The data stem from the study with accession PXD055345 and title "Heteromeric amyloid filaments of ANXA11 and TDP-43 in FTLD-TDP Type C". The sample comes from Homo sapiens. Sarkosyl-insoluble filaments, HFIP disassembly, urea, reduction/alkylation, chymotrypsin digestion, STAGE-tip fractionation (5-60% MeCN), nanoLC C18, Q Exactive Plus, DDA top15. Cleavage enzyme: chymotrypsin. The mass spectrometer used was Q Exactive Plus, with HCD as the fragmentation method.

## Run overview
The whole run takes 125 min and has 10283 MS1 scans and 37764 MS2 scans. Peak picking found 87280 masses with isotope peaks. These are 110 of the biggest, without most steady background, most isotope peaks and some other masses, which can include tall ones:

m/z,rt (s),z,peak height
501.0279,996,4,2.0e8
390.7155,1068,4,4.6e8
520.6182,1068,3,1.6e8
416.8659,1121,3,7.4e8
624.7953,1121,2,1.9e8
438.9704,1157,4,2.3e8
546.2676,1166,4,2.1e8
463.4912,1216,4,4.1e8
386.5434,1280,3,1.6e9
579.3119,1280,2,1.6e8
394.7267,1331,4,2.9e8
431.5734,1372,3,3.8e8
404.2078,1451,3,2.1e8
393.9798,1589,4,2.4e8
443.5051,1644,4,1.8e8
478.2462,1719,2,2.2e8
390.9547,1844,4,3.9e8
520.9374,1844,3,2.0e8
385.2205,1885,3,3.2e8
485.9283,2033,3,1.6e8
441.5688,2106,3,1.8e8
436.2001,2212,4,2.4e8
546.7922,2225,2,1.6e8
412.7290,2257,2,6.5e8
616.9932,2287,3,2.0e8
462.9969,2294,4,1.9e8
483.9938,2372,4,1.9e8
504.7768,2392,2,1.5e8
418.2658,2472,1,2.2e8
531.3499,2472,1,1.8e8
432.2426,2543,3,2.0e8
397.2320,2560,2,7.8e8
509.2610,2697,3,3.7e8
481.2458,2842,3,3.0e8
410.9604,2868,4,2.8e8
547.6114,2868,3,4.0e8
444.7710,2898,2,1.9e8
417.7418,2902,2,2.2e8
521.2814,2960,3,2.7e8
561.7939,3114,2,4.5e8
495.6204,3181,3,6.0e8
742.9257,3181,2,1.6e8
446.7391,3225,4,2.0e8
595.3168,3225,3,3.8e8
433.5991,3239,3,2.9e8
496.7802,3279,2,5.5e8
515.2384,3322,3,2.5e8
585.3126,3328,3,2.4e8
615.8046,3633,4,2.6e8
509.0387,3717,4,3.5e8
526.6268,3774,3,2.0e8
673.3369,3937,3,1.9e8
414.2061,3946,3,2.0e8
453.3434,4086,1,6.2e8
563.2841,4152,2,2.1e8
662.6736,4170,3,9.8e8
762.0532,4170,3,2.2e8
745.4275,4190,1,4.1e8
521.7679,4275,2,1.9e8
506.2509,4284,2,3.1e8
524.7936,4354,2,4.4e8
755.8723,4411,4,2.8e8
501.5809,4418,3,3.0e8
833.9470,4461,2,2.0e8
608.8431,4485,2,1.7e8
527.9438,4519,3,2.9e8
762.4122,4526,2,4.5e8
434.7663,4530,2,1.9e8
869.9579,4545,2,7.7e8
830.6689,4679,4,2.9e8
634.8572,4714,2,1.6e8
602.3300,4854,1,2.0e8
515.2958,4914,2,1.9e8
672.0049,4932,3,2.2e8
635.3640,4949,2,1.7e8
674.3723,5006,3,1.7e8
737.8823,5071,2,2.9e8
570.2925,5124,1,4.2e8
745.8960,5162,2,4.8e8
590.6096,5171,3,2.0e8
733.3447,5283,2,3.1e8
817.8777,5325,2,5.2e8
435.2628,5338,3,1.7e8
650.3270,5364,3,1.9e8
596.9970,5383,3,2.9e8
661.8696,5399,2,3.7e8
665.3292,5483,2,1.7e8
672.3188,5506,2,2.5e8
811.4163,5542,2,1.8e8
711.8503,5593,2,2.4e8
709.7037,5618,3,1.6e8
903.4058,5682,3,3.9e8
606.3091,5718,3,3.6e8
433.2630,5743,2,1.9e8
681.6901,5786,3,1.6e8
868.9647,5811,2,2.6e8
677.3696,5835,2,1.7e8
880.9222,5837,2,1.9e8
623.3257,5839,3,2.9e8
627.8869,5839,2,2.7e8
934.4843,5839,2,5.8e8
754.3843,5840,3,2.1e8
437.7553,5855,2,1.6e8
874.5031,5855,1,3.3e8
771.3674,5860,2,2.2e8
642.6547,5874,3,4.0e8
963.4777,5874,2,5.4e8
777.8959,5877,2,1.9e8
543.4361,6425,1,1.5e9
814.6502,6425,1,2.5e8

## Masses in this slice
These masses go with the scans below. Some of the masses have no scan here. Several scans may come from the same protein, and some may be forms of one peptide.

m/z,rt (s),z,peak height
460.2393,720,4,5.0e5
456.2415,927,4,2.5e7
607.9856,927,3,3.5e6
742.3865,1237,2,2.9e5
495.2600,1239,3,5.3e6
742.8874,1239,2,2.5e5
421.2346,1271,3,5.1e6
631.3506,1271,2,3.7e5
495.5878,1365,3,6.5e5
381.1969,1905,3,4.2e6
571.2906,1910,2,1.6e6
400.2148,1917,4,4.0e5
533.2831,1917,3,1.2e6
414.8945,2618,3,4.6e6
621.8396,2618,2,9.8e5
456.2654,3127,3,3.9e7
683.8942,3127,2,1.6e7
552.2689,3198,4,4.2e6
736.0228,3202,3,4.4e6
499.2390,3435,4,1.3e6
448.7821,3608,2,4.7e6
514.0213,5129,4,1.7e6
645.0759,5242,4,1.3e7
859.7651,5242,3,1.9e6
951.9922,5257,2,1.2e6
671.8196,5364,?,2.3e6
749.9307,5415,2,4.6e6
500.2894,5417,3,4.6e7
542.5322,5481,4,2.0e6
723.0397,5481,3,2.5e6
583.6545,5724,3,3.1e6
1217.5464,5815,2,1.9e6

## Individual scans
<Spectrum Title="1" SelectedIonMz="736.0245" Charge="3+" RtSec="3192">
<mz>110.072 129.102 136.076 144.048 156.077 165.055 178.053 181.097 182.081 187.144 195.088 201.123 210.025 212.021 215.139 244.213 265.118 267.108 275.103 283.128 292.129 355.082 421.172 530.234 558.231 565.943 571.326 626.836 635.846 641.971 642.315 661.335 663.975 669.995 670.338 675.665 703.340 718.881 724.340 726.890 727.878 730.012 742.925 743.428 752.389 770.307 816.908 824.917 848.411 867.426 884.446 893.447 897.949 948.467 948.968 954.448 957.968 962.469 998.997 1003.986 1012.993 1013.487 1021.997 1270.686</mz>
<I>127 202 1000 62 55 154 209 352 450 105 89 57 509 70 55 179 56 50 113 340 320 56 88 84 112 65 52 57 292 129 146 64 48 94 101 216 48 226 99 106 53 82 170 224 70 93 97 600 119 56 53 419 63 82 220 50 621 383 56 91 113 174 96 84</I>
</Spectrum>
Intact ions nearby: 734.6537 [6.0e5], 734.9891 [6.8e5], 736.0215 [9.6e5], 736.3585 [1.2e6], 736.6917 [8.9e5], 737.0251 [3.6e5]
Peak labels:
- 182.081: y1
- 283.128: y2
- 718.881: y12^2
- 824.917: y14^2
- 893.447: y15^2
- 957.968: y16^2
- 1021.997: y17^2
- 292.129: b2
- 421.172: b3
- 558.231: b4
- 770.307: b6
- 848.411: b14^2
- 897.949: b15^2
- 962.469: b16^2
- 1012.993: b17^2
- 265.118: y2-H2O
- 884.446: y15-H2O^2
- 948.968: y16-H2O^2
- 1013.487: y17-NH3^2
- 275.103: b2-NH3
- 1003.986: b17-H2O^2
- 530.234: a4
- 730.012: parent-H2O^3
- 267.108: int(EH)
- 110.072: imm H
- 136.076: imm Y
Call: YQEHPDLARRTAQEVETY [99%]
Source protein: Probable ATP-dependent RNA helicase DDX5 (DDX5, P17844)

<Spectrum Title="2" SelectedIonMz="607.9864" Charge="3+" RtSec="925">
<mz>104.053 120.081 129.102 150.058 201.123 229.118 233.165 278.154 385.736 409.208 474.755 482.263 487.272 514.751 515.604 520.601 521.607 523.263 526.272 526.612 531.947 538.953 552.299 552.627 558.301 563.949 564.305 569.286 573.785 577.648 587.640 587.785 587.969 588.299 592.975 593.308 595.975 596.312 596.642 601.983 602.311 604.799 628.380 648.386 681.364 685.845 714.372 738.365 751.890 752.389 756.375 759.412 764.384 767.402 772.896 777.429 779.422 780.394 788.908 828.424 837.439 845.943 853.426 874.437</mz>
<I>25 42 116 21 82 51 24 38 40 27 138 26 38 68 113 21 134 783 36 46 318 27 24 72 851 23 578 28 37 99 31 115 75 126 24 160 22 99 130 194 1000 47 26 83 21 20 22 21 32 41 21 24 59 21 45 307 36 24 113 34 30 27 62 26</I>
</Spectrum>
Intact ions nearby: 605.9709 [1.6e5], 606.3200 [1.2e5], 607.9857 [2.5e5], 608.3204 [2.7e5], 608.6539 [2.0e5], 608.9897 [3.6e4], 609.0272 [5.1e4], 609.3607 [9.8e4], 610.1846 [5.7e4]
Peak labels:
- 150.058: y1
- 278.154: y2
- 648.386: y5
- 777.429: y6
- 604.799: y9^2
- 531.947: y12^3
- 229.118: b2
- 385.736: b6^2
- 523.263: b8^2
- 587.785: b9^2
- 772.896: b12^2
- 759.412: y6-H2O
- 874.437: y7-H2O
- 788.908: y12-NH3^2
- 853.426: y13-NH3^2
- 514.751: b8-NH3^2
- 685.845: b11-H2O^2
- 764.384: b12-NH3^2
- 201.123: a2
- 601.983: parent-H2O^3
- 602.311: parent-NH3^3
- 104.053: imm M
Call: VETKRRC[Carbamidomethyl]DELTRKM [99%]
Source protein: Probable ATP-dependent RNA helicase DDX5 (DDX5, P17844)

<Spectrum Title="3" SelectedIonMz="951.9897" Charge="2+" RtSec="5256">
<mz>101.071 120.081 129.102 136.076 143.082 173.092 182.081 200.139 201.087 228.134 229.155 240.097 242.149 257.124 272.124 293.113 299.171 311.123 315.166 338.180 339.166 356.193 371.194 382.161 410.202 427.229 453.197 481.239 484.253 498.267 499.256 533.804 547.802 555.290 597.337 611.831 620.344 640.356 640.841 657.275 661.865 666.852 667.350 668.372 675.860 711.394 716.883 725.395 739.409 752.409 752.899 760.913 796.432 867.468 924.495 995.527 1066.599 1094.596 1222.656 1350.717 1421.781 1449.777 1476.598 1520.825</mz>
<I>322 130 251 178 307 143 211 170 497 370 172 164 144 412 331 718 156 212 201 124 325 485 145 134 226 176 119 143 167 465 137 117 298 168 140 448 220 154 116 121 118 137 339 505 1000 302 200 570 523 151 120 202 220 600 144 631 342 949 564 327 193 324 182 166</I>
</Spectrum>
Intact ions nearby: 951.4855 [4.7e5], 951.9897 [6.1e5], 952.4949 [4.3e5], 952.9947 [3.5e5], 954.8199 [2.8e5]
Peak labels:
- 182.081: y1
- 311.123: y2
- 382.161: y3
- 453.197: y4
- 555.290: b5
- 668.372: b6
- 739.409: b7
- 867.468: b8
- 995.527: b9
- 498.267: b9^2
- 1094.596: b10
- 547.802: b10^2
- 1222.656: b11
- 611.831: b11^2
- 1350.717: b12
- 675.860: b12^2
- 1449.777: b13
- 725.395: b13^2
- 1520.825: b14
- 760.913: b14^2
- 796.432: b15^2
- 293.113: y2-H2O
- 666.852: b12-H2O^2
- 667.350: b12-NH3^2
- 716.883: b13-NH3^2
- 242.149: a3
- 1066.599: a10
- 1421.781: a13
- 143.082: int(AA)
- 173.092: int(AE-CO)
- 200.139: int(QV-CO)
- 201.087: int(AE)
- 228.134: int(QV)
- 257.124: int(QQ)
- 272.124: int(AAE)
- 299.171: int(QVA)
- 356.193: int(QQV)
- 371.194: int(VAAE)
- 427.229: int(AQQV)
- 484.253: int(PTRE)
- 597.337: int(PTREL)
- 101.071: imm Q
- 136.076: imm Y
Call: APTRELAQQVQQVAAEY picked at isotope +1 [99%]
Source protein: Probable ATP-dependent RNA helicase DDX5 (DDX5, P17844)

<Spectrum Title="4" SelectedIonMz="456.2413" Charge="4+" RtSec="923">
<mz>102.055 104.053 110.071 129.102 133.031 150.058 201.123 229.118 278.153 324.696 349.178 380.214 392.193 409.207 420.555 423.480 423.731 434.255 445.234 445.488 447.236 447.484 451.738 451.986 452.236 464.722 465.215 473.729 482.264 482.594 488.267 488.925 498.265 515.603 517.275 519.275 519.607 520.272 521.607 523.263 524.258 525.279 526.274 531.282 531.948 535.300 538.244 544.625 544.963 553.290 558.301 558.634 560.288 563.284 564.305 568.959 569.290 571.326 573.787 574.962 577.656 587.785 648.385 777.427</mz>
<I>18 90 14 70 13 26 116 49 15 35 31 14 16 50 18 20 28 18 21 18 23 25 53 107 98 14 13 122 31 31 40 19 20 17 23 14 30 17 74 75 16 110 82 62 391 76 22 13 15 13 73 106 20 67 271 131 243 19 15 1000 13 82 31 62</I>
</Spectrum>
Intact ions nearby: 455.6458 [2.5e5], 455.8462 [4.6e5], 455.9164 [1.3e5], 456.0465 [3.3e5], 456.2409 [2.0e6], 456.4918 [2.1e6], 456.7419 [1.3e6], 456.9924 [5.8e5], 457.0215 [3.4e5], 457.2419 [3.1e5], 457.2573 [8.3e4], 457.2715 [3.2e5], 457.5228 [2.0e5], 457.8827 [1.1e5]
The same neutral mass as scan 2, in a different charge state and at about the same time. Recurring here: scan 2's b2, b8^2, b9^2, y1, y2, y5, y6 and y12^3.
Peak labels:
- 150.058: y1
- 278.153: y2
- 434.255: y3
- 535.300: y4
- 648.385: y5
- 324.696: y5^2
- 777.427: y6
- 498.265: y11^3
- 531.948: y12^3
- 574.962: y13^3
- 229.118: b2
- 523.263: b8^2
- 349.178: b8^3
- 587.785: b9^2
- 392.193: b9^3
- 515.603: b12^3
- 558.301: b13^3
- 380.214: y6-H2O^2
- 201.123: a2
- 451.738: parent-H2O^4
- 451.986: parent-NH3^4
- 102.055: imm E
- 104.053: imm M
- 452.236: parent-NH3^4 M+1
- 558.634: b13^3 M+1
Call: VETKRRC[Carbamidomethyl]DELTRKM [99%]
Source protein: Probable ATP-dependent RNA helicase DDX5 (DDX5, P17844)

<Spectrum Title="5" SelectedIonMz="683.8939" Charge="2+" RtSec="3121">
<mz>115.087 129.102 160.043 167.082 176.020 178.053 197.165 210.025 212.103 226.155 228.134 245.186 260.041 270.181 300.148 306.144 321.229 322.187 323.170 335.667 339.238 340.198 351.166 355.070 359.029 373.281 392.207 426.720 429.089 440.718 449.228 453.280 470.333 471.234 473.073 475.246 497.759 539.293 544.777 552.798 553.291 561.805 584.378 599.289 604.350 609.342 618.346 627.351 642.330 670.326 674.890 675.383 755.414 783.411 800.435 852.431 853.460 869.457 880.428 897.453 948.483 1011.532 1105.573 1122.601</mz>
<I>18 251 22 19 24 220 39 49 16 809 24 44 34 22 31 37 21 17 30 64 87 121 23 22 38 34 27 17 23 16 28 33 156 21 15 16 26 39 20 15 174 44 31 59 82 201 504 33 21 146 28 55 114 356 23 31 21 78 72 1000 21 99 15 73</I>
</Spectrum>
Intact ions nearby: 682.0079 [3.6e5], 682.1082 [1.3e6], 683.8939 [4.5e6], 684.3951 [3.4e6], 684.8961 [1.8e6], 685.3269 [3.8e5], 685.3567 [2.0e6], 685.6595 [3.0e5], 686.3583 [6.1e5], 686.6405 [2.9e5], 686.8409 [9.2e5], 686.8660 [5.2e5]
Peak labels:
- 245.186: y2
- 373.281: y3
- 470.333: y4
- 584.378: y5
- 471.234: b4
- 599.289: b5
- 670.326: b6
- 335.667: b6^2
- 783.411: b7
- 392.207: b7^2
- 897.453: b8
- 449.228: b8^2
- 497.759: b9^2
- 1122.601: b10
- 561.805: b10^2
- 618.346: b11^2
- 880.428: b8-NH3
- 440.718: b8-NH3^2
- 1105.573: b10-NH3
- 552.798: b10-H2O^2
- 553.291: b10-NH3^2
- 609.342: b11-H2O^2
- 642.330: a6
- 755.414: a7
- 869.457: a8
- 674.890: parent-H2O^2
- 675.383: parent-NH3^2
- 212.103: int(NP)
- 226.155: int(PK)
- 228.134: int(IN)
- 339.238: int(PKL)
- 340.198: int(NPK)
- 453.280: int(INPK)
Call: REANQAINPKLL [99%]
Source protein: Probable ATP-dependent RNA helicase DDX5 (DDX5, P17844)

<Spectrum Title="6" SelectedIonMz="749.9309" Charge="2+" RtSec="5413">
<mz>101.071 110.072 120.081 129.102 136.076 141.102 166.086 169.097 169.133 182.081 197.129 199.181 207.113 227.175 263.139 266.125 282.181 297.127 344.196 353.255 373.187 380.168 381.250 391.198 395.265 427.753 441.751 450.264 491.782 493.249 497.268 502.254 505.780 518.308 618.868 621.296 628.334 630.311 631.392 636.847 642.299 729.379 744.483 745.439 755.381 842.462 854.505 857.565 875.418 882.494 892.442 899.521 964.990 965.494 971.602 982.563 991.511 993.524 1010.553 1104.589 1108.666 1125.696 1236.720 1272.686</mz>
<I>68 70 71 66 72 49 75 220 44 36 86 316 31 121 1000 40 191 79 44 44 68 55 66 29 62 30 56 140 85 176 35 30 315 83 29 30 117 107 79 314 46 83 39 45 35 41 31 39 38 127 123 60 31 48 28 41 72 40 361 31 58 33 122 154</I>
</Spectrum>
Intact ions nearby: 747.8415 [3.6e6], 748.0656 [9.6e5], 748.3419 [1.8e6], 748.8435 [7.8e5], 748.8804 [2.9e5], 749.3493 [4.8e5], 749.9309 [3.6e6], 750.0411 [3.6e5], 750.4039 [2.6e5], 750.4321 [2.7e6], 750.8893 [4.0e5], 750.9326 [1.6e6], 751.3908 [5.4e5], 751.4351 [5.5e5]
Peak labels:
- 166.086: y1
- 263.139: y2
- 391.198: y3
- 642.299: y5
- 755.381: y6
- 892.442: y7
- 991.511: y8
- 1104.589: y9
- 1272.686: y11
- 636.847: y11^2
- 227.175: b2
- 395.265: b4
- 744.483: b7
- 857.565: b8
- 971.602: b9
- 1108.666: b10
- 1236.720: b11
- 618.868: b11^2
- 373.187: y3-H2O
- 875.418: y7-NH3
- 628.334: y11-NH3^2
- 199.181: a2
- 141.102: int(PA-CO)
- 169.097: int(PA)
- 266.125: int(HQ)
- 282.181: int(LPA)
- 380.168: int(NHQ)
- 381.250: int(PAIV)
- 493.249: int(INHQ)
- 502.254: int(HINH)
- 518.308: int(PAIVH)
- 631.392: int(PAIVHI)
- 101.071: imm Q
- 110.072: imm H
- 120.081: imm F
Call: LLPAIVHINHQPF [99%]
Source protein: Probable ATP-dependent RNA helicase DDX5 (DDX5, P17844)

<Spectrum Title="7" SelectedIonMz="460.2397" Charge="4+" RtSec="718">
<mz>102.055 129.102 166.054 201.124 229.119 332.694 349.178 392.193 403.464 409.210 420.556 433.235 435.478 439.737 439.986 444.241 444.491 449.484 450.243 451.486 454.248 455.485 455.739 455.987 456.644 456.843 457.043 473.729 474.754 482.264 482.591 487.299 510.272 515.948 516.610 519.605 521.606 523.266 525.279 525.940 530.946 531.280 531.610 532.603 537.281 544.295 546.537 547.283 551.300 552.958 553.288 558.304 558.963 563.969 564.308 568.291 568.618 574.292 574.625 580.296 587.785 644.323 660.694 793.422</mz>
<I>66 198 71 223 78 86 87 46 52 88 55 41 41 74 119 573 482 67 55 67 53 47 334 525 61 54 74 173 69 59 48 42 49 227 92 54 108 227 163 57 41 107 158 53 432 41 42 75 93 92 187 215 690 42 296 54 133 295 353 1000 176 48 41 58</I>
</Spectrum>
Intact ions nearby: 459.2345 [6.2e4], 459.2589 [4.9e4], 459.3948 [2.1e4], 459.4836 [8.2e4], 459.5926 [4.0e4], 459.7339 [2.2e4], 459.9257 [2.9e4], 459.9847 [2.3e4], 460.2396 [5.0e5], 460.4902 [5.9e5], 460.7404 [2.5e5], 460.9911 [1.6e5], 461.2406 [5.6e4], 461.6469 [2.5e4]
Compared with scan 2, the neutral mass is about 15.99 Da heavier. Recurring here: that scan's b2, b8^2 and b9^2. Shifted by that mass, divided by the ion's charge: scan 2's y1 to 166.054, y6 to 793.422, y12^3 to 537.281.
Peak labels:
- 166.054: y1
- 450.243: y3
- 551.300: y4
- 332.694: y5^2
- 793.422: y6
- 537.281: y12^3
- 580.296: y13^3
- 229.119: b2
- 523.266: b8^2
- 349.178: b8^3
- 587.785: b9^2
- 392.193: b9^3
- 644.323: b10^2
- 558.304: b13^3
- 487.299: y4-CH4SO
- 201.124: a2
- 444.241: parent-CH4SO^4
- 455.739: parent-H2O^4
- 455.987: parent-NH3^4
- 102.055: imm E
- 444.491: parent-CH4SO^4 M+1
Call: VETKRRC[Carbamidomethyl]DELTRKM[Oxidation] [99%]
Source protein: Probable ATP-dependent RNA helicase DDX5 (DDX5, P17844)

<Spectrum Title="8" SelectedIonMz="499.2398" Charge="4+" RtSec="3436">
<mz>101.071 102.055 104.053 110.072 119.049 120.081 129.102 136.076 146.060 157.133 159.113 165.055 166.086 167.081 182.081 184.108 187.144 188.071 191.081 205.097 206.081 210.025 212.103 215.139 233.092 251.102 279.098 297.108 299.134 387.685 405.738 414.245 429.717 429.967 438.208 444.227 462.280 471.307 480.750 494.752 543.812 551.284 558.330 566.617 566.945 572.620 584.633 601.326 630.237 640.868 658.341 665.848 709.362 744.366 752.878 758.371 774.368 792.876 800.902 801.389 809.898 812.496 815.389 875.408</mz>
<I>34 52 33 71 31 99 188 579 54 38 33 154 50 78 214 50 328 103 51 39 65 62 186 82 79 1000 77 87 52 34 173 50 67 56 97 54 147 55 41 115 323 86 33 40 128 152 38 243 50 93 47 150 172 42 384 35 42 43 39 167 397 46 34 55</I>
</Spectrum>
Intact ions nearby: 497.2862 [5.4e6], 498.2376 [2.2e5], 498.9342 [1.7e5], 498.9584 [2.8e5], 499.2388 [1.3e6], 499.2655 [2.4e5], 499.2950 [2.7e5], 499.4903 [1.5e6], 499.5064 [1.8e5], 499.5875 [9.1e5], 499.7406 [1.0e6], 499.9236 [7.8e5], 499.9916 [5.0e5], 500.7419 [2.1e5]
Peak labels:
- 405.738: y7^2
- 462.280: y8^2
- 543.812: y9^2
- 601.326: y10^2
- 665.848: y11^2
- 709.362: y12^2
- 752.878: y13^2
- 809.898: y14^2
- 572.620: y15^3
- 429.717: y15^4
- 279.098: b2
- 744.366: y13-NH3^2
- 800.902: y14-H2O^2
- 801.389: y14-NH3^2
- 251.102: a2
- 184.108: int(PN-CO)
- 212.103: int(PN)
- 299.134: int(PNS)
- 630.237: int(PNSSED)
- 102.055: imm E
- 110.072: imm H
- 136.076: imm Y
- 429.967: y15^4 M+1
Call: DYPNSSEDYIHRIGRTA [99%]
Source protein: Probable ATP-dependent RNA helicase DDX5 (DDX5, P17844)

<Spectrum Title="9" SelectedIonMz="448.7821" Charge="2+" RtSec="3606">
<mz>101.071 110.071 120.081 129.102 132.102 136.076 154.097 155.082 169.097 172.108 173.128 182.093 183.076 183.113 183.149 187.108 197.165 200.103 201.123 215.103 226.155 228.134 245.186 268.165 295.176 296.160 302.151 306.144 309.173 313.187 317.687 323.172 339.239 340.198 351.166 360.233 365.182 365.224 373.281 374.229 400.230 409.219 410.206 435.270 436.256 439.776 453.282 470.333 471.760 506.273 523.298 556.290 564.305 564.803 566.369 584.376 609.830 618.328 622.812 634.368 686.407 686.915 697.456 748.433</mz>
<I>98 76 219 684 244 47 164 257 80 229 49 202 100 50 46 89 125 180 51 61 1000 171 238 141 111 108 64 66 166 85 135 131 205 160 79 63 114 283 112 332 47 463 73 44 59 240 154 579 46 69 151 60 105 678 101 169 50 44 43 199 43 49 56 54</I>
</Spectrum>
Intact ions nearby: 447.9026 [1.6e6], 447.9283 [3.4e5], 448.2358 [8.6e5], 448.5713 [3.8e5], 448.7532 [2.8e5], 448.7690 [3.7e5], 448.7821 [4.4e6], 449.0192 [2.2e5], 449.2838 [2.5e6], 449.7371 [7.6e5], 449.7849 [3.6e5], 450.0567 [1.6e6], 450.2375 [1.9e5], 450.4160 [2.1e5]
Against scan 5, this peptide measures about 470.22 Da lighter. Recurring here: that scan's y2, y3, y4 and y5. Moved by the same mass: scan 5's b6 to 200.103 (b2 here), b7 to 313.187 (b3 here).
Peak labels:
- 132.102: y1
- 245.186: y2
- 373.281: y3
- 470.333: y4
- 584.376: y5
- 697.456: y6
- 200.103: b2
- 313.187: b3
- 182.093: b2-H2O
- 183.076: b2-NH3
- 295.176: b3-H2O
- 296.160: b3-NH3
- 409.219: b4-H2O
- 410.206: b4-NH3
- 506.273: b5-H2O
- 634.368: b6-H2O
- 317.687: b6-H2O^2
- 748.433: b7-NH3
- 374.229: b7-H2O^2
- 101.071: a1
- 172.108: a2
- 439.776: parent-H2O^2
- 339.239: int(PKL)
- 340.198: int(NPK)
- 453.282: int(INPK)
Call: QAINPKLL [99%]
Source protein: Probable ATP-dependent RNA helicase DDX5 (DDX5, P17844)

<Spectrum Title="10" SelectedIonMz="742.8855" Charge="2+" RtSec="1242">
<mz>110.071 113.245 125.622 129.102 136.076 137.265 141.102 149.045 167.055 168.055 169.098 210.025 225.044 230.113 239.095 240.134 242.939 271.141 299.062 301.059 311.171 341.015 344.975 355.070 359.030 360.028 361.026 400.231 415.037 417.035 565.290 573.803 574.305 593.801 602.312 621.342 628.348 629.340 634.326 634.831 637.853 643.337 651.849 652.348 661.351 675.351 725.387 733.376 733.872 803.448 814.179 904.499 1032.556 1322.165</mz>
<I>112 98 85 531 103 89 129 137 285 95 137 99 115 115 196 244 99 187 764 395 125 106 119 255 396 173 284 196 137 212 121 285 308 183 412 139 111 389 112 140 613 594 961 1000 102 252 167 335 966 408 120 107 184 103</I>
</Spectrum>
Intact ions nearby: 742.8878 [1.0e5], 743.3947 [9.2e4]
Peak labels:
- 400.231: b3
- 675.351: b6
- 803.448: b7
- 904.499: b8
- 1032.556: b9
- 573.803: b10^2
- 602.312: b11^2
- 651.849: b12^2
- 565.290: b10-NH3^2
- 593.801: b11-NH3^2
- 643.337: b12-NH3^2
- 733.376: parent-H2O^2
- 733.872: parent-NH3^2
- 271.141: int(NGV)
- 136.076: imm Y
- 574.305: b10^2 M+1
- 652.348: b12^2 M+1
Call: KRDFGAKTQNGVY picked at isotope +1 [99%]
Source protein: Probable ATP-dependent RNA helicase DDX5 (DDX5, P17844)

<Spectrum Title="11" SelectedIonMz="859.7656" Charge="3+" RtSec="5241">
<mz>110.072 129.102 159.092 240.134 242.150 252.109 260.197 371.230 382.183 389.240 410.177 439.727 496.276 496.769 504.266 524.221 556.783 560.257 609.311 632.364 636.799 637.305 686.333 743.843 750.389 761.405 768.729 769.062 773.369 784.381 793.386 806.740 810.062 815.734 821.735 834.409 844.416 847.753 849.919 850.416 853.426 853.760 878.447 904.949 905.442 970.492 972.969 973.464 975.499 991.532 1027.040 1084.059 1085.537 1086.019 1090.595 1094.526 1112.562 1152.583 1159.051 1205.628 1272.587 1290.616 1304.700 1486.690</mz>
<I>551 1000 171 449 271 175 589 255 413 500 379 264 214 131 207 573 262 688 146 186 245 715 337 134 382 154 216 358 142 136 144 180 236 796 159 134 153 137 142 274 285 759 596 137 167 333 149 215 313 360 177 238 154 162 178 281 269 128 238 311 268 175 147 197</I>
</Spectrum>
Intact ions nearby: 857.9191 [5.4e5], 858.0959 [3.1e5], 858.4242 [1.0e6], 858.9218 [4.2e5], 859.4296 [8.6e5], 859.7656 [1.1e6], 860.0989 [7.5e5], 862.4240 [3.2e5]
Peak labels:
- 260.197: y2
- 389.240: y3
- 504.266: y4
- 632.364: y5
- 761.405: y6
- 975.499: y8
- 1112.562: y9
- 556.783: y9^2
- 1272.587: y10
- 636.799: y10^2
- 686.333: y11^2
- 1486.690: y12
- 743.843: y12^2
- 793.386: y13^2
- 849.919: y14^2
- 970.492: y16^2
- 1027.040: y17^2
- 1084.059: y18^2
- 1152.583: y19^2
- 768.729: y19^3
- 806.740: y20^3
- 410.177: b4
- 524.221: b5
- 637.305: b6
- 750.389: b7
- 878.447: b8
- 439.727: b8^2
- 991.532: b9
- 496.276: b9^2
- 1090.595: b10
- 1205.628: b11
- 1304.700: b12
- 972.969: b17^2
- 1094.526: b19^2
- 1159.051: b20^2
- 371.230: y3-H2O
- 784.381: y13-H2O^2
- 904.949: y15-H2O^2
- 905.442: y15-NH3^2
- 1086.019: b19-NH3^2
- 382.183: a4
- 609.311: a6
- 853.426: parent-H2O^3
- 853.760: parent-NH3^3
- 242.150: int(LQ)
- 252.109: int(NH)
- 110.072: imm H
- 769.062: y19^3 M+1
- 850.416: y14^2 M+1
- 973.464: b17^2 M+1
Call: SANHNILQIVDVC[Carbamidomethyl]HDVEKDEKL picked at isotope +1 [99%]
Source protein: Probable ATP-dependent RNA helicase DDX5 (DDX5, P17844)

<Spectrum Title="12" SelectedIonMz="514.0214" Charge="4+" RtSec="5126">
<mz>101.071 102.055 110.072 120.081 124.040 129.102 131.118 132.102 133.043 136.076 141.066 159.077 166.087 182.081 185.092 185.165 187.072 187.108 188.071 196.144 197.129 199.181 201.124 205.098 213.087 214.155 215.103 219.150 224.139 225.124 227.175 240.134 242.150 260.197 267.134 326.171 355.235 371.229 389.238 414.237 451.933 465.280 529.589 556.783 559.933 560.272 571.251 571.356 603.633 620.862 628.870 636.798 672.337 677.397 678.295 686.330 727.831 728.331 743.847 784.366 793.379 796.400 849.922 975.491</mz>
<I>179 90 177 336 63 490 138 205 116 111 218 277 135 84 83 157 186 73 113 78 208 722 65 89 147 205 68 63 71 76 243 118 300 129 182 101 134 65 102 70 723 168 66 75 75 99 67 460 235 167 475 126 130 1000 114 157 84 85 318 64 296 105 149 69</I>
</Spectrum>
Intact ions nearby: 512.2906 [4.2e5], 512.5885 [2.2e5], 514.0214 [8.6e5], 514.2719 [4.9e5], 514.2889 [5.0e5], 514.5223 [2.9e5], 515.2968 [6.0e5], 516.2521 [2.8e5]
Peak labels:
- 132.102: y1
- 260.197: y2
- 389.238: y3
- 975.491: y8
- 556.783: y9^2
- 636.798: y10^2
- 686.330: y11^2
- 743.847: y12^2
- 793.379: y13^2
- 849.922: y14^2
- 227.175: b2
- 355.235: b3
- 371.229: y3-H2O
- 199.181: a2
- 101.071: imm Q
- 102.055: imm E
- 110.072: imm H
- 133.043: imm C(cam)
Call: ILQIVDVC[Carbamidomethyl]HDVEKDEKL [99%]
Source protein: Probable ATP-dependent RNA helicase DDX5 (DDX5, P17844)

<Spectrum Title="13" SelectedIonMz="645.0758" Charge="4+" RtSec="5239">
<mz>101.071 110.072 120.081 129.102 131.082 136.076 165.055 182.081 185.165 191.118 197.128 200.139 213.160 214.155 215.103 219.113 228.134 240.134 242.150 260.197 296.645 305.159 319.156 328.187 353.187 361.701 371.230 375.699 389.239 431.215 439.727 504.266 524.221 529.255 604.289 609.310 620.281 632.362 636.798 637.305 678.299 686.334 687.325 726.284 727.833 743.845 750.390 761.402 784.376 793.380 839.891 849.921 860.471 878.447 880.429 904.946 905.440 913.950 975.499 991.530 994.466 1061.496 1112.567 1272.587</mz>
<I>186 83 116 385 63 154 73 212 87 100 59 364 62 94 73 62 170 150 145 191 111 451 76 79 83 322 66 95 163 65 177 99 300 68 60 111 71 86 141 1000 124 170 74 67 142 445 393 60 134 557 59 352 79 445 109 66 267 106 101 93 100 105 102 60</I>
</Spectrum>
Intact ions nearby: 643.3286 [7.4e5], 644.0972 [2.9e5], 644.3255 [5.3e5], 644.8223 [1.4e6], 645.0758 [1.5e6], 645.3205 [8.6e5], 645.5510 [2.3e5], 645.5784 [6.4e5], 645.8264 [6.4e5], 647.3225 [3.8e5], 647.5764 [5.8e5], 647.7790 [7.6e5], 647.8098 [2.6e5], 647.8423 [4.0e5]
Peak labels:
- 260.197: y2
- 389.239: y3
- 504.266: y4
- 632.362: y5
- 761.402: y6
- 860.471: y7
- 975.499: y8
- 1112.567: y9
- 1272.587: y10
- 636.798: y10^2
- 686.334: y11^2
- 743.845: y12^2
- 793.380: y13^2
- 529.255: y13^3
- 849.921: y14^2
- 913.950: y15^2
- 524.221: b5
- 637.305: b6
- 319.156: b6^2
- 750.390: b7
- 375.699: b7^2
- 878.447: b8
- 439.727: b8^2
- 991.530: b9
- 371.230: y3-H2O
- 784.376: y13-H2O^2
- 904.946: y15-H2O^2
- 905.440: y15-NH3^2
- 620.281: b6-NH3
- 431.215: b8-NH3^2
- 131.082: a2
- 609.310: a6
- 185.165: int(IV-CO)
- 200.139: int(NI-CO)
- 213.160: int(IV)
- 214.155: int(LQ-CO)
- 215.103: int(VD)
- 228.134: int(NI)
- 242.150: int(LQ)
- 328.187: int(IVD)
- 101.071: imm Q
- 110.072: imm H
Call: SANHNILQIVDVC[Carbamidomethyl]HDVEKDEKL picked at isotope +1 [99%]
Source protein: Probable ATP-dependent RNA helicase DDX5 (DDX5, P17844)

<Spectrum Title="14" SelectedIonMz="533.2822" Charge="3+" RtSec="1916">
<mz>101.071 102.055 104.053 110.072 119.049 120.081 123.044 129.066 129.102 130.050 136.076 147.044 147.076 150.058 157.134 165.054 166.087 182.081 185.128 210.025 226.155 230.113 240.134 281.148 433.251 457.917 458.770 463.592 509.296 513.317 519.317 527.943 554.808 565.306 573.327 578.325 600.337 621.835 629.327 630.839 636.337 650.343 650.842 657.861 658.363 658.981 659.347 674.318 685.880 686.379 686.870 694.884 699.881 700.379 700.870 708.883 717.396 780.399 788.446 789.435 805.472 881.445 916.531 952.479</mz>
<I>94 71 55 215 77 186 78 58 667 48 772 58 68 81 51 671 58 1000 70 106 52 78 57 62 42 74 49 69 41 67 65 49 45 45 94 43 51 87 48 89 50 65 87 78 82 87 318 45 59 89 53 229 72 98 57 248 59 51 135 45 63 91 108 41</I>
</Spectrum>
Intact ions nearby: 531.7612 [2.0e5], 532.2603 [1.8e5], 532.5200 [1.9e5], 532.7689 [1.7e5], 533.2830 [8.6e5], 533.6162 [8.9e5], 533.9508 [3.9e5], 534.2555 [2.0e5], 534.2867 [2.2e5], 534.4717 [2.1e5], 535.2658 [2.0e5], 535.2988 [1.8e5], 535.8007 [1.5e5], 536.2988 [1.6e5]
Peak labels:
- 182.081: y1
- 281.148: y2
- 881.445: y8
- 513.317: b4
- 717.396: b6
- 788.446: b7
- 916.531: b8
- 458.770: b8^2
- 509.296: b9^2
- 573.327: b10^2
- 630.839: b11^2
- 659.347: b12^2
- 708.883: b13^2
- 700.379: b6-NH3
- 621.835: b11-H2O^2
- 650.343: b12-H2O^2
- 650.842: b12-NH3^2
- 699.881: b13-H2O^2
- 129.066: int(GA)
- 230.113: int(TQ)
- 101.071: imm Q
- 120.081: imm F
- 136.076: imm Y
Call: LKRDFGAKTQN[Deamidated]GVY [98%]
Source protein: Probable ATP-dependent RNA helicase DDX5 (DDX5, P17844)

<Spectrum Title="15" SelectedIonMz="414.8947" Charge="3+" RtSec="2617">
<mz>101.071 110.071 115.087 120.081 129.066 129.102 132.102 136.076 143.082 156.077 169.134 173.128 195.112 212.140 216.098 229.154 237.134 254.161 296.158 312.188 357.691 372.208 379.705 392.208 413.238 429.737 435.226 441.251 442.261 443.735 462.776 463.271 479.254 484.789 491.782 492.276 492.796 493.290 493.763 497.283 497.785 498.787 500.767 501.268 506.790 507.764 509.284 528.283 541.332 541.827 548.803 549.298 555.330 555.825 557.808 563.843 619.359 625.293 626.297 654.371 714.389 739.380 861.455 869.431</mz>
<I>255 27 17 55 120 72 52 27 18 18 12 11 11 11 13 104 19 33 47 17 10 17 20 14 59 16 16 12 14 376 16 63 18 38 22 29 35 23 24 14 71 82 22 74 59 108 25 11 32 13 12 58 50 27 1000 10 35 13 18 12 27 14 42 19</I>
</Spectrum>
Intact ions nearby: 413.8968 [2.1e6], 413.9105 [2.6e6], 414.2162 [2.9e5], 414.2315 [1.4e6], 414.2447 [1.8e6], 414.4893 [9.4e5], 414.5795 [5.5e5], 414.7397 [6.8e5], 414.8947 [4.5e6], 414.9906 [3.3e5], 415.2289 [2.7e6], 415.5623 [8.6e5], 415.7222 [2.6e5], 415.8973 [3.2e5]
Peak labels:
- 132.102: y1
- 229.154: y2
- 714.389: y8
- 861.455: y9
- 509.284: y10^2
- 557.808: y11^2
- 372.208: y11^3
- 129.066: b2
- 443.735: b9^2
- 479.254: b10^2
- 507.764: b11^2
- 500.767: y10-NH3^2
- 548.803: y11-H2O^2
- 549.298: y11-NH3^2
- 626.297: b7-NH3
- 869.431: b9-NH3
- 435.226: b9-NH3^2
- 101.071: a2
- 254.161: int(PR)
- 120.081: imm F
Call: GAPRFGGSRAGPL [99%]
Source protein: Probable ATP-dependent RNA helicase DDX5 (DDX5, P17844)

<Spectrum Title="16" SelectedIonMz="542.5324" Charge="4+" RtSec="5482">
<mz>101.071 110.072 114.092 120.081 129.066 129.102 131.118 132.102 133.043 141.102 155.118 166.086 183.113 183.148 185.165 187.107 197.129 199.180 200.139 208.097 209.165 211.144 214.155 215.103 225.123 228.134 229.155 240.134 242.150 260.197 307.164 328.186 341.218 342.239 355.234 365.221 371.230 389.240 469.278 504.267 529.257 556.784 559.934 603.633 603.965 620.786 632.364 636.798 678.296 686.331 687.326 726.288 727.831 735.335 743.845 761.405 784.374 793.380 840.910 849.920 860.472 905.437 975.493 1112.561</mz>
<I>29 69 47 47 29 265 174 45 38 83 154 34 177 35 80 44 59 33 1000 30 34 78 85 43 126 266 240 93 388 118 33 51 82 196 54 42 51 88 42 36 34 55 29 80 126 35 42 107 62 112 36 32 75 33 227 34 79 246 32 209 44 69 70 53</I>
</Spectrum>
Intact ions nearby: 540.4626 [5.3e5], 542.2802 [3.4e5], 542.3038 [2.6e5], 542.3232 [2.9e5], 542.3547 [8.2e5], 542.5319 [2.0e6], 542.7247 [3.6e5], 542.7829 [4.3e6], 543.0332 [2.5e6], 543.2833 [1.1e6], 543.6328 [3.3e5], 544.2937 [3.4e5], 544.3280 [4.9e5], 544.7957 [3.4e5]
Relative to scan 12, the neutral mass is about 114.04 Da heavier. The peaks in common include scan 12's y3, y8, y9^2, y10^2, y11^2, y12^2, y13^2 and y14^2. Moved by the same mass: scan 12's b2 to 341.218 (b3 here), b3 to 469.278 (b4 here).
Peak labels:
- 132.102: y1
- 260.197: y2
- 389.240: y3
- 504.267: y4
- 632.364: y5
- 761.405: y6
- 860.472: y7
- 975.493: y8
- 1112.561: y9
- 556.784: y9^2
- 636.798: y10^2
- 686.331: y11^2
- 743.845: y12^2
- 793.380: y13^2
- 529.257: y13^3
- 849.920: y14^2
- 228.134: b2
- 341.218: b3
- 469.278: b4
- 114.092: y1-H2O
- 371.230: y3-H2O
- 735.335: y12-NH3^2
- 784.374: y13-H2O^2
- 840.910: y14-H2O^2
- 905.437: y15-NH3^2
- 200.139: a2
- 187.107: int(VD-CO)
- 214.155: int(LQ-CO)
- 215.103: int(VD)
- 242.150: int(LQ)
- 328.186: int(IVD)
- 355.234: int(ILQ)
- 101.071: imm Q
- 110.072: imm H
- 133.043: imm C(cam)
Call: NILQIVDVC[Carbamidomethyl]HDVEKDEKL [99%]
Source protein: Probable ATP-dependent RNA helicase DDX5 (DDX5, P17844)

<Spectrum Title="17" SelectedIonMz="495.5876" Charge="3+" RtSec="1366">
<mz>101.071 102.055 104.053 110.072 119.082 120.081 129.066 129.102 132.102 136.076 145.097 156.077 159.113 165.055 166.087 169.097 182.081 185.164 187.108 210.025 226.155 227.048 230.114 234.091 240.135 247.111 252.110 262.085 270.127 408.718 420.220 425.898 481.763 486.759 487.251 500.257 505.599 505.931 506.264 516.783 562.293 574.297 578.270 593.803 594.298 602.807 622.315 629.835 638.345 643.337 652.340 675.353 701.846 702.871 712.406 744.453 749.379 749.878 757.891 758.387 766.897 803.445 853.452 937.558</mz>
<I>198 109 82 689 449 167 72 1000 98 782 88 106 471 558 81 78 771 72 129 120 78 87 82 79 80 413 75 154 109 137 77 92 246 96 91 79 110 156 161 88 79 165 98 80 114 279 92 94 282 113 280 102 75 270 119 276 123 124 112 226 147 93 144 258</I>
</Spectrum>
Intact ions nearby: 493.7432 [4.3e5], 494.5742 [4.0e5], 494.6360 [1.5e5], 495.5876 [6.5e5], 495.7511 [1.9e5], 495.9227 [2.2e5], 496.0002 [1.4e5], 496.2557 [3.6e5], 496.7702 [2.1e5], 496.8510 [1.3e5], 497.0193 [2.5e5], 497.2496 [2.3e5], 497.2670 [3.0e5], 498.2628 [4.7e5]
Against scan 14, this peptide measures about 113.08 Da lighter. Shared peaks include scan 14's y1. Shifted by that mass, divided by the ion's charge: scan 14's b7 to 675.353 (b6 here), b8 to 803.445 (b7 here), b10^2 to 516.783 (b9^2 here), b11^2 to 574.297 (b10^2 here), b12^2 to 602.807 (b11^2 here).
Peak labels:
- 182.081: y1
- 675.353: b6
- 803.445: b7
- 516.783: b9^2
- 574.297: b10^2
- 602.807: b11^2
- 652.340: b12^2
- 593.803: b11-H2O^2
- 594.298: b11-NH3^2
- 643.337: b12-H2O^2
- 101.071: imm Q
- 120.081: imm F
- 136.076: imm Y
Call: KRDFGAKTQN[Deamidated]GVY [98%]
Source protein: Probable ATP-dependent RNA helicase DDX5 (DDX5, P17844)

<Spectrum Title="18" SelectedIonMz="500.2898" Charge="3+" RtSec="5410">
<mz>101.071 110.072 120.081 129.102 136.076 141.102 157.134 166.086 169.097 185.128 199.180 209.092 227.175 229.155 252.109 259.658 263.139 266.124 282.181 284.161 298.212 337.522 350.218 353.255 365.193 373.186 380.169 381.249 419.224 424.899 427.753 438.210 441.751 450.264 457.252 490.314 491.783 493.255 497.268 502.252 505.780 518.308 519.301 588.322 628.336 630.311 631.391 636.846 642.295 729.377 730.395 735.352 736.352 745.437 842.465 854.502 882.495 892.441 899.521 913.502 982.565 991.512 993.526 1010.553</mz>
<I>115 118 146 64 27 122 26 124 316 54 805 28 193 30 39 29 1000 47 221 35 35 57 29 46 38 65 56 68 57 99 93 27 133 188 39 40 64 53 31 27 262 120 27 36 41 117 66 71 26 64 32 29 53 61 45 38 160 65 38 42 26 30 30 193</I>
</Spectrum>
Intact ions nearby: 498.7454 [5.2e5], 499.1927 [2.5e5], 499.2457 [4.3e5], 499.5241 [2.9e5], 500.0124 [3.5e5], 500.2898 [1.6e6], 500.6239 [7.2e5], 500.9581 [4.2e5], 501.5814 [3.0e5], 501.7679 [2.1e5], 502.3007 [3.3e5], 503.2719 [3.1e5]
Same neutral mass as scan 6, at another charge and at about the same time. Shared peaks include scan 6's b2, y1, y2, y5, y7, y8 and y11^2.
Peak labels:
- 166.086: y1
- 263.139: y2
- 642.295: y5
- 892.441: y7
- 991.512: y8
- 588.322: y10^2
- 636.846: y11^2
- 424.899: y11^3
- 227.175: b2
- 373.186: y3-H2O
- 438.210: y7-NH3^2
- 628.336: y11-NH3^2
- 199.180: a2
- 141.102: int(PA-CO)
- 157.134: int(AI-CO)
- 169.097: int(PA)
- 185.128: int(AI)
- 252.109: int(NH)
- 266.124: int(HQ)
- 282.181: int(LPA)
- 350.218: int(IVH)
- 365.193: int(HIN)
- 380.169: int(NHQ)
- 381.249: int(PAIV)
- 493.255: int(INHQ)
- 502.252: int(HINH)
- 518.308: int(PAIVH)
- 631.391: int(PAIVHI)
- 101.071: imm Q
- 110.072: imm H
- 120.081: imm F
Call: LLPAIVHINHQPF [99%]
Source protein: Probable ATP-dependent RNA helicase DDX5 (DDX5, P17844)

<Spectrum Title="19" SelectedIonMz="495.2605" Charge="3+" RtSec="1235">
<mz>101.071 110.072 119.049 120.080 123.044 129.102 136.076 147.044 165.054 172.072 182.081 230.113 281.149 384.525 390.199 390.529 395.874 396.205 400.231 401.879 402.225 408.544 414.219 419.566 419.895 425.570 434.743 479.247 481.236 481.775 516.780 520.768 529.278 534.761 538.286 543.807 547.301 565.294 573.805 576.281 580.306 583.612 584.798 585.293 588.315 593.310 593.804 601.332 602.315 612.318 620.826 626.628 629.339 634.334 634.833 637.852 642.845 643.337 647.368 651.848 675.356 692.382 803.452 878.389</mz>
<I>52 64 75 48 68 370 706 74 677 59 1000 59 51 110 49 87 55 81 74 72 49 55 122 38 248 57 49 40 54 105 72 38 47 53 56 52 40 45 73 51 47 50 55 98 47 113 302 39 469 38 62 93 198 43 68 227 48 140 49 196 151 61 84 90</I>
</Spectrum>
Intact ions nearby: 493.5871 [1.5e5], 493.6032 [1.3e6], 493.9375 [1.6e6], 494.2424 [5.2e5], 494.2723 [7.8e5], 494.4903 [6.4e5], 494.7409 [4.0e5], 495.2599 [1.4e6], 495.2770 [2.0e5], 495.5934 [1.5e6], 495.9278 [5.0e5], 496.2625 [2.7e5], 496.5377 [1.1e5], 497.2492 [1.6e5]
Relative to scan 17, the neutral mass is about 0.98 Da lighter. Recurring here: that scan's b6, b7, b9^2 and y1. Moved by the same mass, divided by the ion's charge: that scan's b10^2 to 573.805, b11^2 to 602.315, b12^2 to 651.848.
Peak labels:
- 182.081: y1
- 281.149: y2
- 400.231: b3
- 547.301: b4
- 675.356: b6
- 803.452: b7
- 402.225: b7^2
- 516.780: b9^2
- 573.805: b10^2
- 602.315: b11^2
- 651.848: b12^2
- 396.205: y7-H2O^2
- 565.294: b10-NH3^2
- 593.310: b11-H2O^2
- 593.804: b11-NH3^2
- 642.845: b12-H2O^2
- 643.337: b12-NH3^2
- 172.072: int(NG)
- 230.113: int(TQ)
- 101.071: imm Q
- 120.080: imm F
- 136.076: imm Y
Call: KRDFGAKTQNGVY [99%]
Source protein: Probable ATP-dependent RNA helicase DDX5 (DDX5, P17844)

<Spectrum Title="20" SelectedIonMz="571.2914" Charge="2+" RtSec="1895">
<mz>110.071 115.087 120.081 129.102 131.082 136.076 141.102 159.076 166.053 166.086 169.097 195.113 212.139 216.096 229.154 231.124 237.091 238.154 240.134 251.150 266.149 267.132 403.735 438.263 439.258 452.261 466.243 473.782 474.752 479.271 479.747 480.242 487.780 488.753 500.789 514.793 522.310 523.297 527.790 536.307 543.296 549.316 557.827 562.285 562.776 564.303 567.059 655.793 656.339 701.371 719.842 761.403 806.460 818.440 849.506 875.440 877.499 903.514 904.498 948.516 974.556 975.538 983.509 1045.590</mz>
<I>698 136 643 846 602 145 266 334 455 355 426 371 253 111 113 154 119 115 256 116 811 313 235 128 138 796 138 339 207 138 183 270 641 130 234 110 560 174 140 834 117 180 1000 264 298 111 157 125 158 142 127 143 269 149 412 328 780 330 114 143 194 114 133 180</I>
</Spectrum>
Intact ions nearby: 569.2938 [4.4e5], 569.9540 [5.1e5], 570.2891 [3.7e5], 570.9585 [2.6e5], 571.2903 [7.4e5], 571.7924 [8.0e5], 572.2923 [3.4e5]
Peak labels:
- 166.086: y1
- 267.132: y2
- 983.509: y9
- 159.076: b2
- 216.096: b3
- 761.403: b8
- 875.440: b9
- 488.753: b10^2
- 479.747: b10-H2O^2
- 480.242: b10-NH3^2
- 131.082: a2
- 562.285: parent-H2O^2
- 562.776: parent-NH3^2
- 120.081: imm F
Call: SAGKRGGFNTF [98%]
Source protein: Probable ATP-dependent RNA helicase DDX5 (DDX5, P17844)

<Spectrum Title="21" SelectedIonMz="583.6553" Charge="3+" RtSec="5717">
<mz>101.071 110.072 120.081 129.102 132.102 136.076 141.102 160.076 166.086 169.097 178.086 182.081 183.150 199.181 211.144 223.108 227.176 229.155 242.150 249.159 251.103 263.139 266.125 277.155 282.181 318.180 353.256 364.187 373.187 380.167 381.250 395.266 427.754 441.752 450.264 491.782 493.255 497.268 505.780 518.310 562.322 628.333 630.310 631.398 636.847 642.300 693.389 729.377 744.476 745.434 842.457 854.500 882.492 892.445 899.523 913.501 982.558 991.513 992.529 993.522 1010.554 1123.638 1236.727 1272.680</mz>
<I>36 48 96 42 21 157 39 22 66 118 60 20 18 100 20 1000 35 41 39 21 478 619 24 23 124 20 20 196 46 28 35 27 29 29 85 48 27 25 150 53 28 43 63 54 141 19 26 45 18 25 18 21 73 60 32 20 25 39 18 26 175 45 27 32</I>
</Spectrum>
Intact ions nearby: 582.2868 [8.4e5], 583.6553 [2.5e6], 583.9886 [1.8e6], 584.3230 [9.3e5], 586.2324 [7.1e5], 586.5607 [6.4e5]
Relative to scan 18, the neutral mass is about 250.10 Da heavier. The peaks in common include that scan's y1, y2, y5, y7, y8 and y11^2.
Peak labels:
- 166.086: y1
- 263.139: y2
- 642.300: y5
- 892.445: y7
- 991.513: y8
- 1272.680: y11
- 636.847: y11^2
- 693.389: y12^2
- 251.103: b2
- 364.187: b3
- 373.187: y3-H2O
- 628.333: y11-NH3^2
- 223.108: a2
- 141.102: int(PA-CO)
- 169.097: int(PA)
- 183.150: int(LP-CO)
- 199.181: int(LL-CO)
- 211.144: int(LP)
- 227.176: int(LL)
- 249.159: int(YL-CO)
- 266.125: int(HQ)
- 277.155: int(YL)
- 282.181: int(LPA)
- 380.167: int(NHQ)
- 381.250: int(PAIV)
- 395.266: int(LLPA)
- 493.255: int(INHQ)
- 518.310: int(PAIVH)
- 101.071: imm Q
- 110.072: imm H
- 120.081: imm F
- 136.076: imm Y
Call: SYLLPAIVHINHQPF [99%]
Source protein: Probable ATP-dependent RNA helicase DDX5 (DDX5, P17844)

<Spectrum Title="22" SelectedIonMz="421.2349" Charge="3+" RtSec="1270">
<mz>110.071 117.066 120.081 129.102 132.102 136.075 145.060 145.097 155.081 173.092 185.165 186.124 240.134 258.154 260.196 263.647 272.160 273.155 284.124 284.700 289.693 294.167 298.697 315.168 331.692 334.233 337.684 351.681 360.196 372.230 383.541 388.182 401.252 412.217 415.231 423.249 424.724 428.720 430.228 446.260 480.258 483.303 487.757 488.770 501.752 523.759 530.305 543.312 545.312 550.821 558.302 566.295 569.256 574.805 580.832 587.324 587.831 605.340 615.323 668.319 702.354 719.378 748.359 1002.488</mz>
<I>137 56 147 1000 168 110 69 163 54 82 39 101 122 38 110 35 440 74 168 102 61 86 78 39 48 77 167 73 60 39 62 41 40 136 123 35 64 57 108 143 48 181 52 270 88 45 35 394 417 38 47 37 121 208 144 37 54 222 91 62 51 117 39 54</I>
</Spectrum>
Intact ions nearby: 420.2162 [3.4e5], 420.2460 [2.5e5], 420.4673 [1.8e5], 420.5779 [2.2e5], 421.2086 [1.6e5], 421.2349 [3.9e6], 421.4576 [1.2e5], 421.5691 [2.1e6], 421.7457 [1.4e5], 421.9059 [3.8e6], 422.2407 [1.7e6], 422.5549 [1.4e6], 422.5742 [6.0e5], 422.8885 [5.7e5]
Peak labels:
- 132.102: y1
- 260.196: y2
- 446.260: y4
- 543.312: y5
- 272.160: y5^2
- 587.831: y11^2
- 145.060: b2
- 273.155: b3
- 401.252: b4
- 605.340: b6
- 719.378: b7
- 360.196: b7^2
- 501.752: b10^2
- 263.647: y5-NH3^2
- 530.305: b5-H2O
- 587.324: b6-H2O
- 294.167: b6-H2O^2
- 702.354: b7-NH3
- 351.681: b7-NH3^2
- 428.720: b9-NH3^2
- 117.066: a2
- 415.231: parent-H2O^3
- 284.124: int(PGE)
- 315.168: int(GEK)
- 412.217: int(PGEK)
- 120.081: imm F
Call: SGKKFGNPGEKL [99%]
Source protein: Probable ATP-dependent RNA helicase DDX5 (DDX5, P17844)

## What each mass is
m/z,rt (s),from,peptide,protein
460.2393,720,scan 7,VETKRRC[Carbamidomethyl]DELTRKM[Oxidation],DDX5
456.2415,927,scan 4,VETKRRC[Carbamidomethyl]DELTRKM,DDX5
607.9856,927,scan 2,VETKRRC[Carbamidomethyl]DELTRKM,DDX5
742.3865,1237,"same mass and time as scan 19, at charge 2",KRDFGAKTQNGVY,DDX5
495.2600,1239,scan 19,KRDFGAKTQNGVY,DDX5
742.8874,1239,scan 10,KRDFGAKTQNGVY picked at isotope +1,DDX5
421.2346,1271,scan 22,SGKKFGNPGEKL,DDX5
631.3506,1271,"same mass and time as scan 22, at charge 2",SGKKFGNPGEKL,DDX5
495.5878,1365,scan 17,KRDFGAKTQN[Deamidated]GVY,DDX5
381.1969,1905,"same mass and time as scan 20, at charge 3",SAGKRGGFNTF,DDX5
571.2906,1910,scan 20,SAGKRGGFNTF,DDX5
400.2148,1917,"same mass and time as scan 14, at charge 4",LKRDFGAKTQN[Deamidated]GVY,DDX5
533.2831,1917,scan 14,LKRDFGAKTQN[Deamidated]GVY,DDX5
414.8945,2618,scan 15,GAPRFGGSRAGPL,DDX5
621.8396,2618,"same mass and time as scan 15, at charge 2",GAPRFGGSRAGPL,DDX5
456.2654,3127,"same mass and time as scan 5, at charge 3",REANQAINPKLL,DDX5
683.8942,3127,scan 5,REANQAINPKLL,DDX5
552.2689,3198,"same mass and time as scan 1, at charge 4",YQEHPDLARRTAQEVETY,DDX5
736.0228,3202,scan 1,YQEHPDLARRTAQEVETY,DDX5
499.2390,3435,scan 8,DYPNSSEDYIHRIGRTA,DDX5
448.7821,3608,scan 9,QAINPKLL,DDX5
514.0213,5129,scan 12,ILQIVDVC[Carbamidomethyl]HDVEKDEKL,DDX5
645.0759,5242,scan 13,SANHNILQIVDVC[Carbamidomethyl]HDVEKDEKL picked at isotope +1,DDX5
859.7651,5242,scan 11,SANHNILQIVDVC[Carbamidomethyl]HDVEKDEKL picked at isotope +1,DDX5
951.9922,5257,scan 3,APTRELAQQVQQVAAEY picked at isotope +1,DDX5
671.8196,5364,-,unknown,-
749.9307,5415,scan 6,LLPAIVHINHQPF,DDX5
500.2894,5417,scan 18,LLPAIVHINHQPF,DDX5
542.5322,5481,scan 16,NILQIVDVC[Carbamidomethyl]HDVEKDEKL,DDX5
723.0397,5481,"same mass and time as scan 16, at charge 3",NILQIVDVC[Carbamidomethyl]HDVEKDEKL,DDX5
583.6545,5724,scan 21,SYLLPAIVHINHQPF,DDX5
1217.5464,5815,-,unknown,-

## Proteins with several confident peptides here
- Scans 1, 2, 3, 4, 5, 6, 7, 8, 9, 10, 11, 12, 13, 14, 15, 16, 17, 18, 19, 20, 21 and 22: 16 peptides of Probable ATP-dependent RNA helicase DDX5 (DDX5, P17844). These scans cover residues 17-41, 59-76, 147-161, 174-190, 308-329, 348-361, 417-433, 461-472, 498-508 and 522-535 of its 614 residues.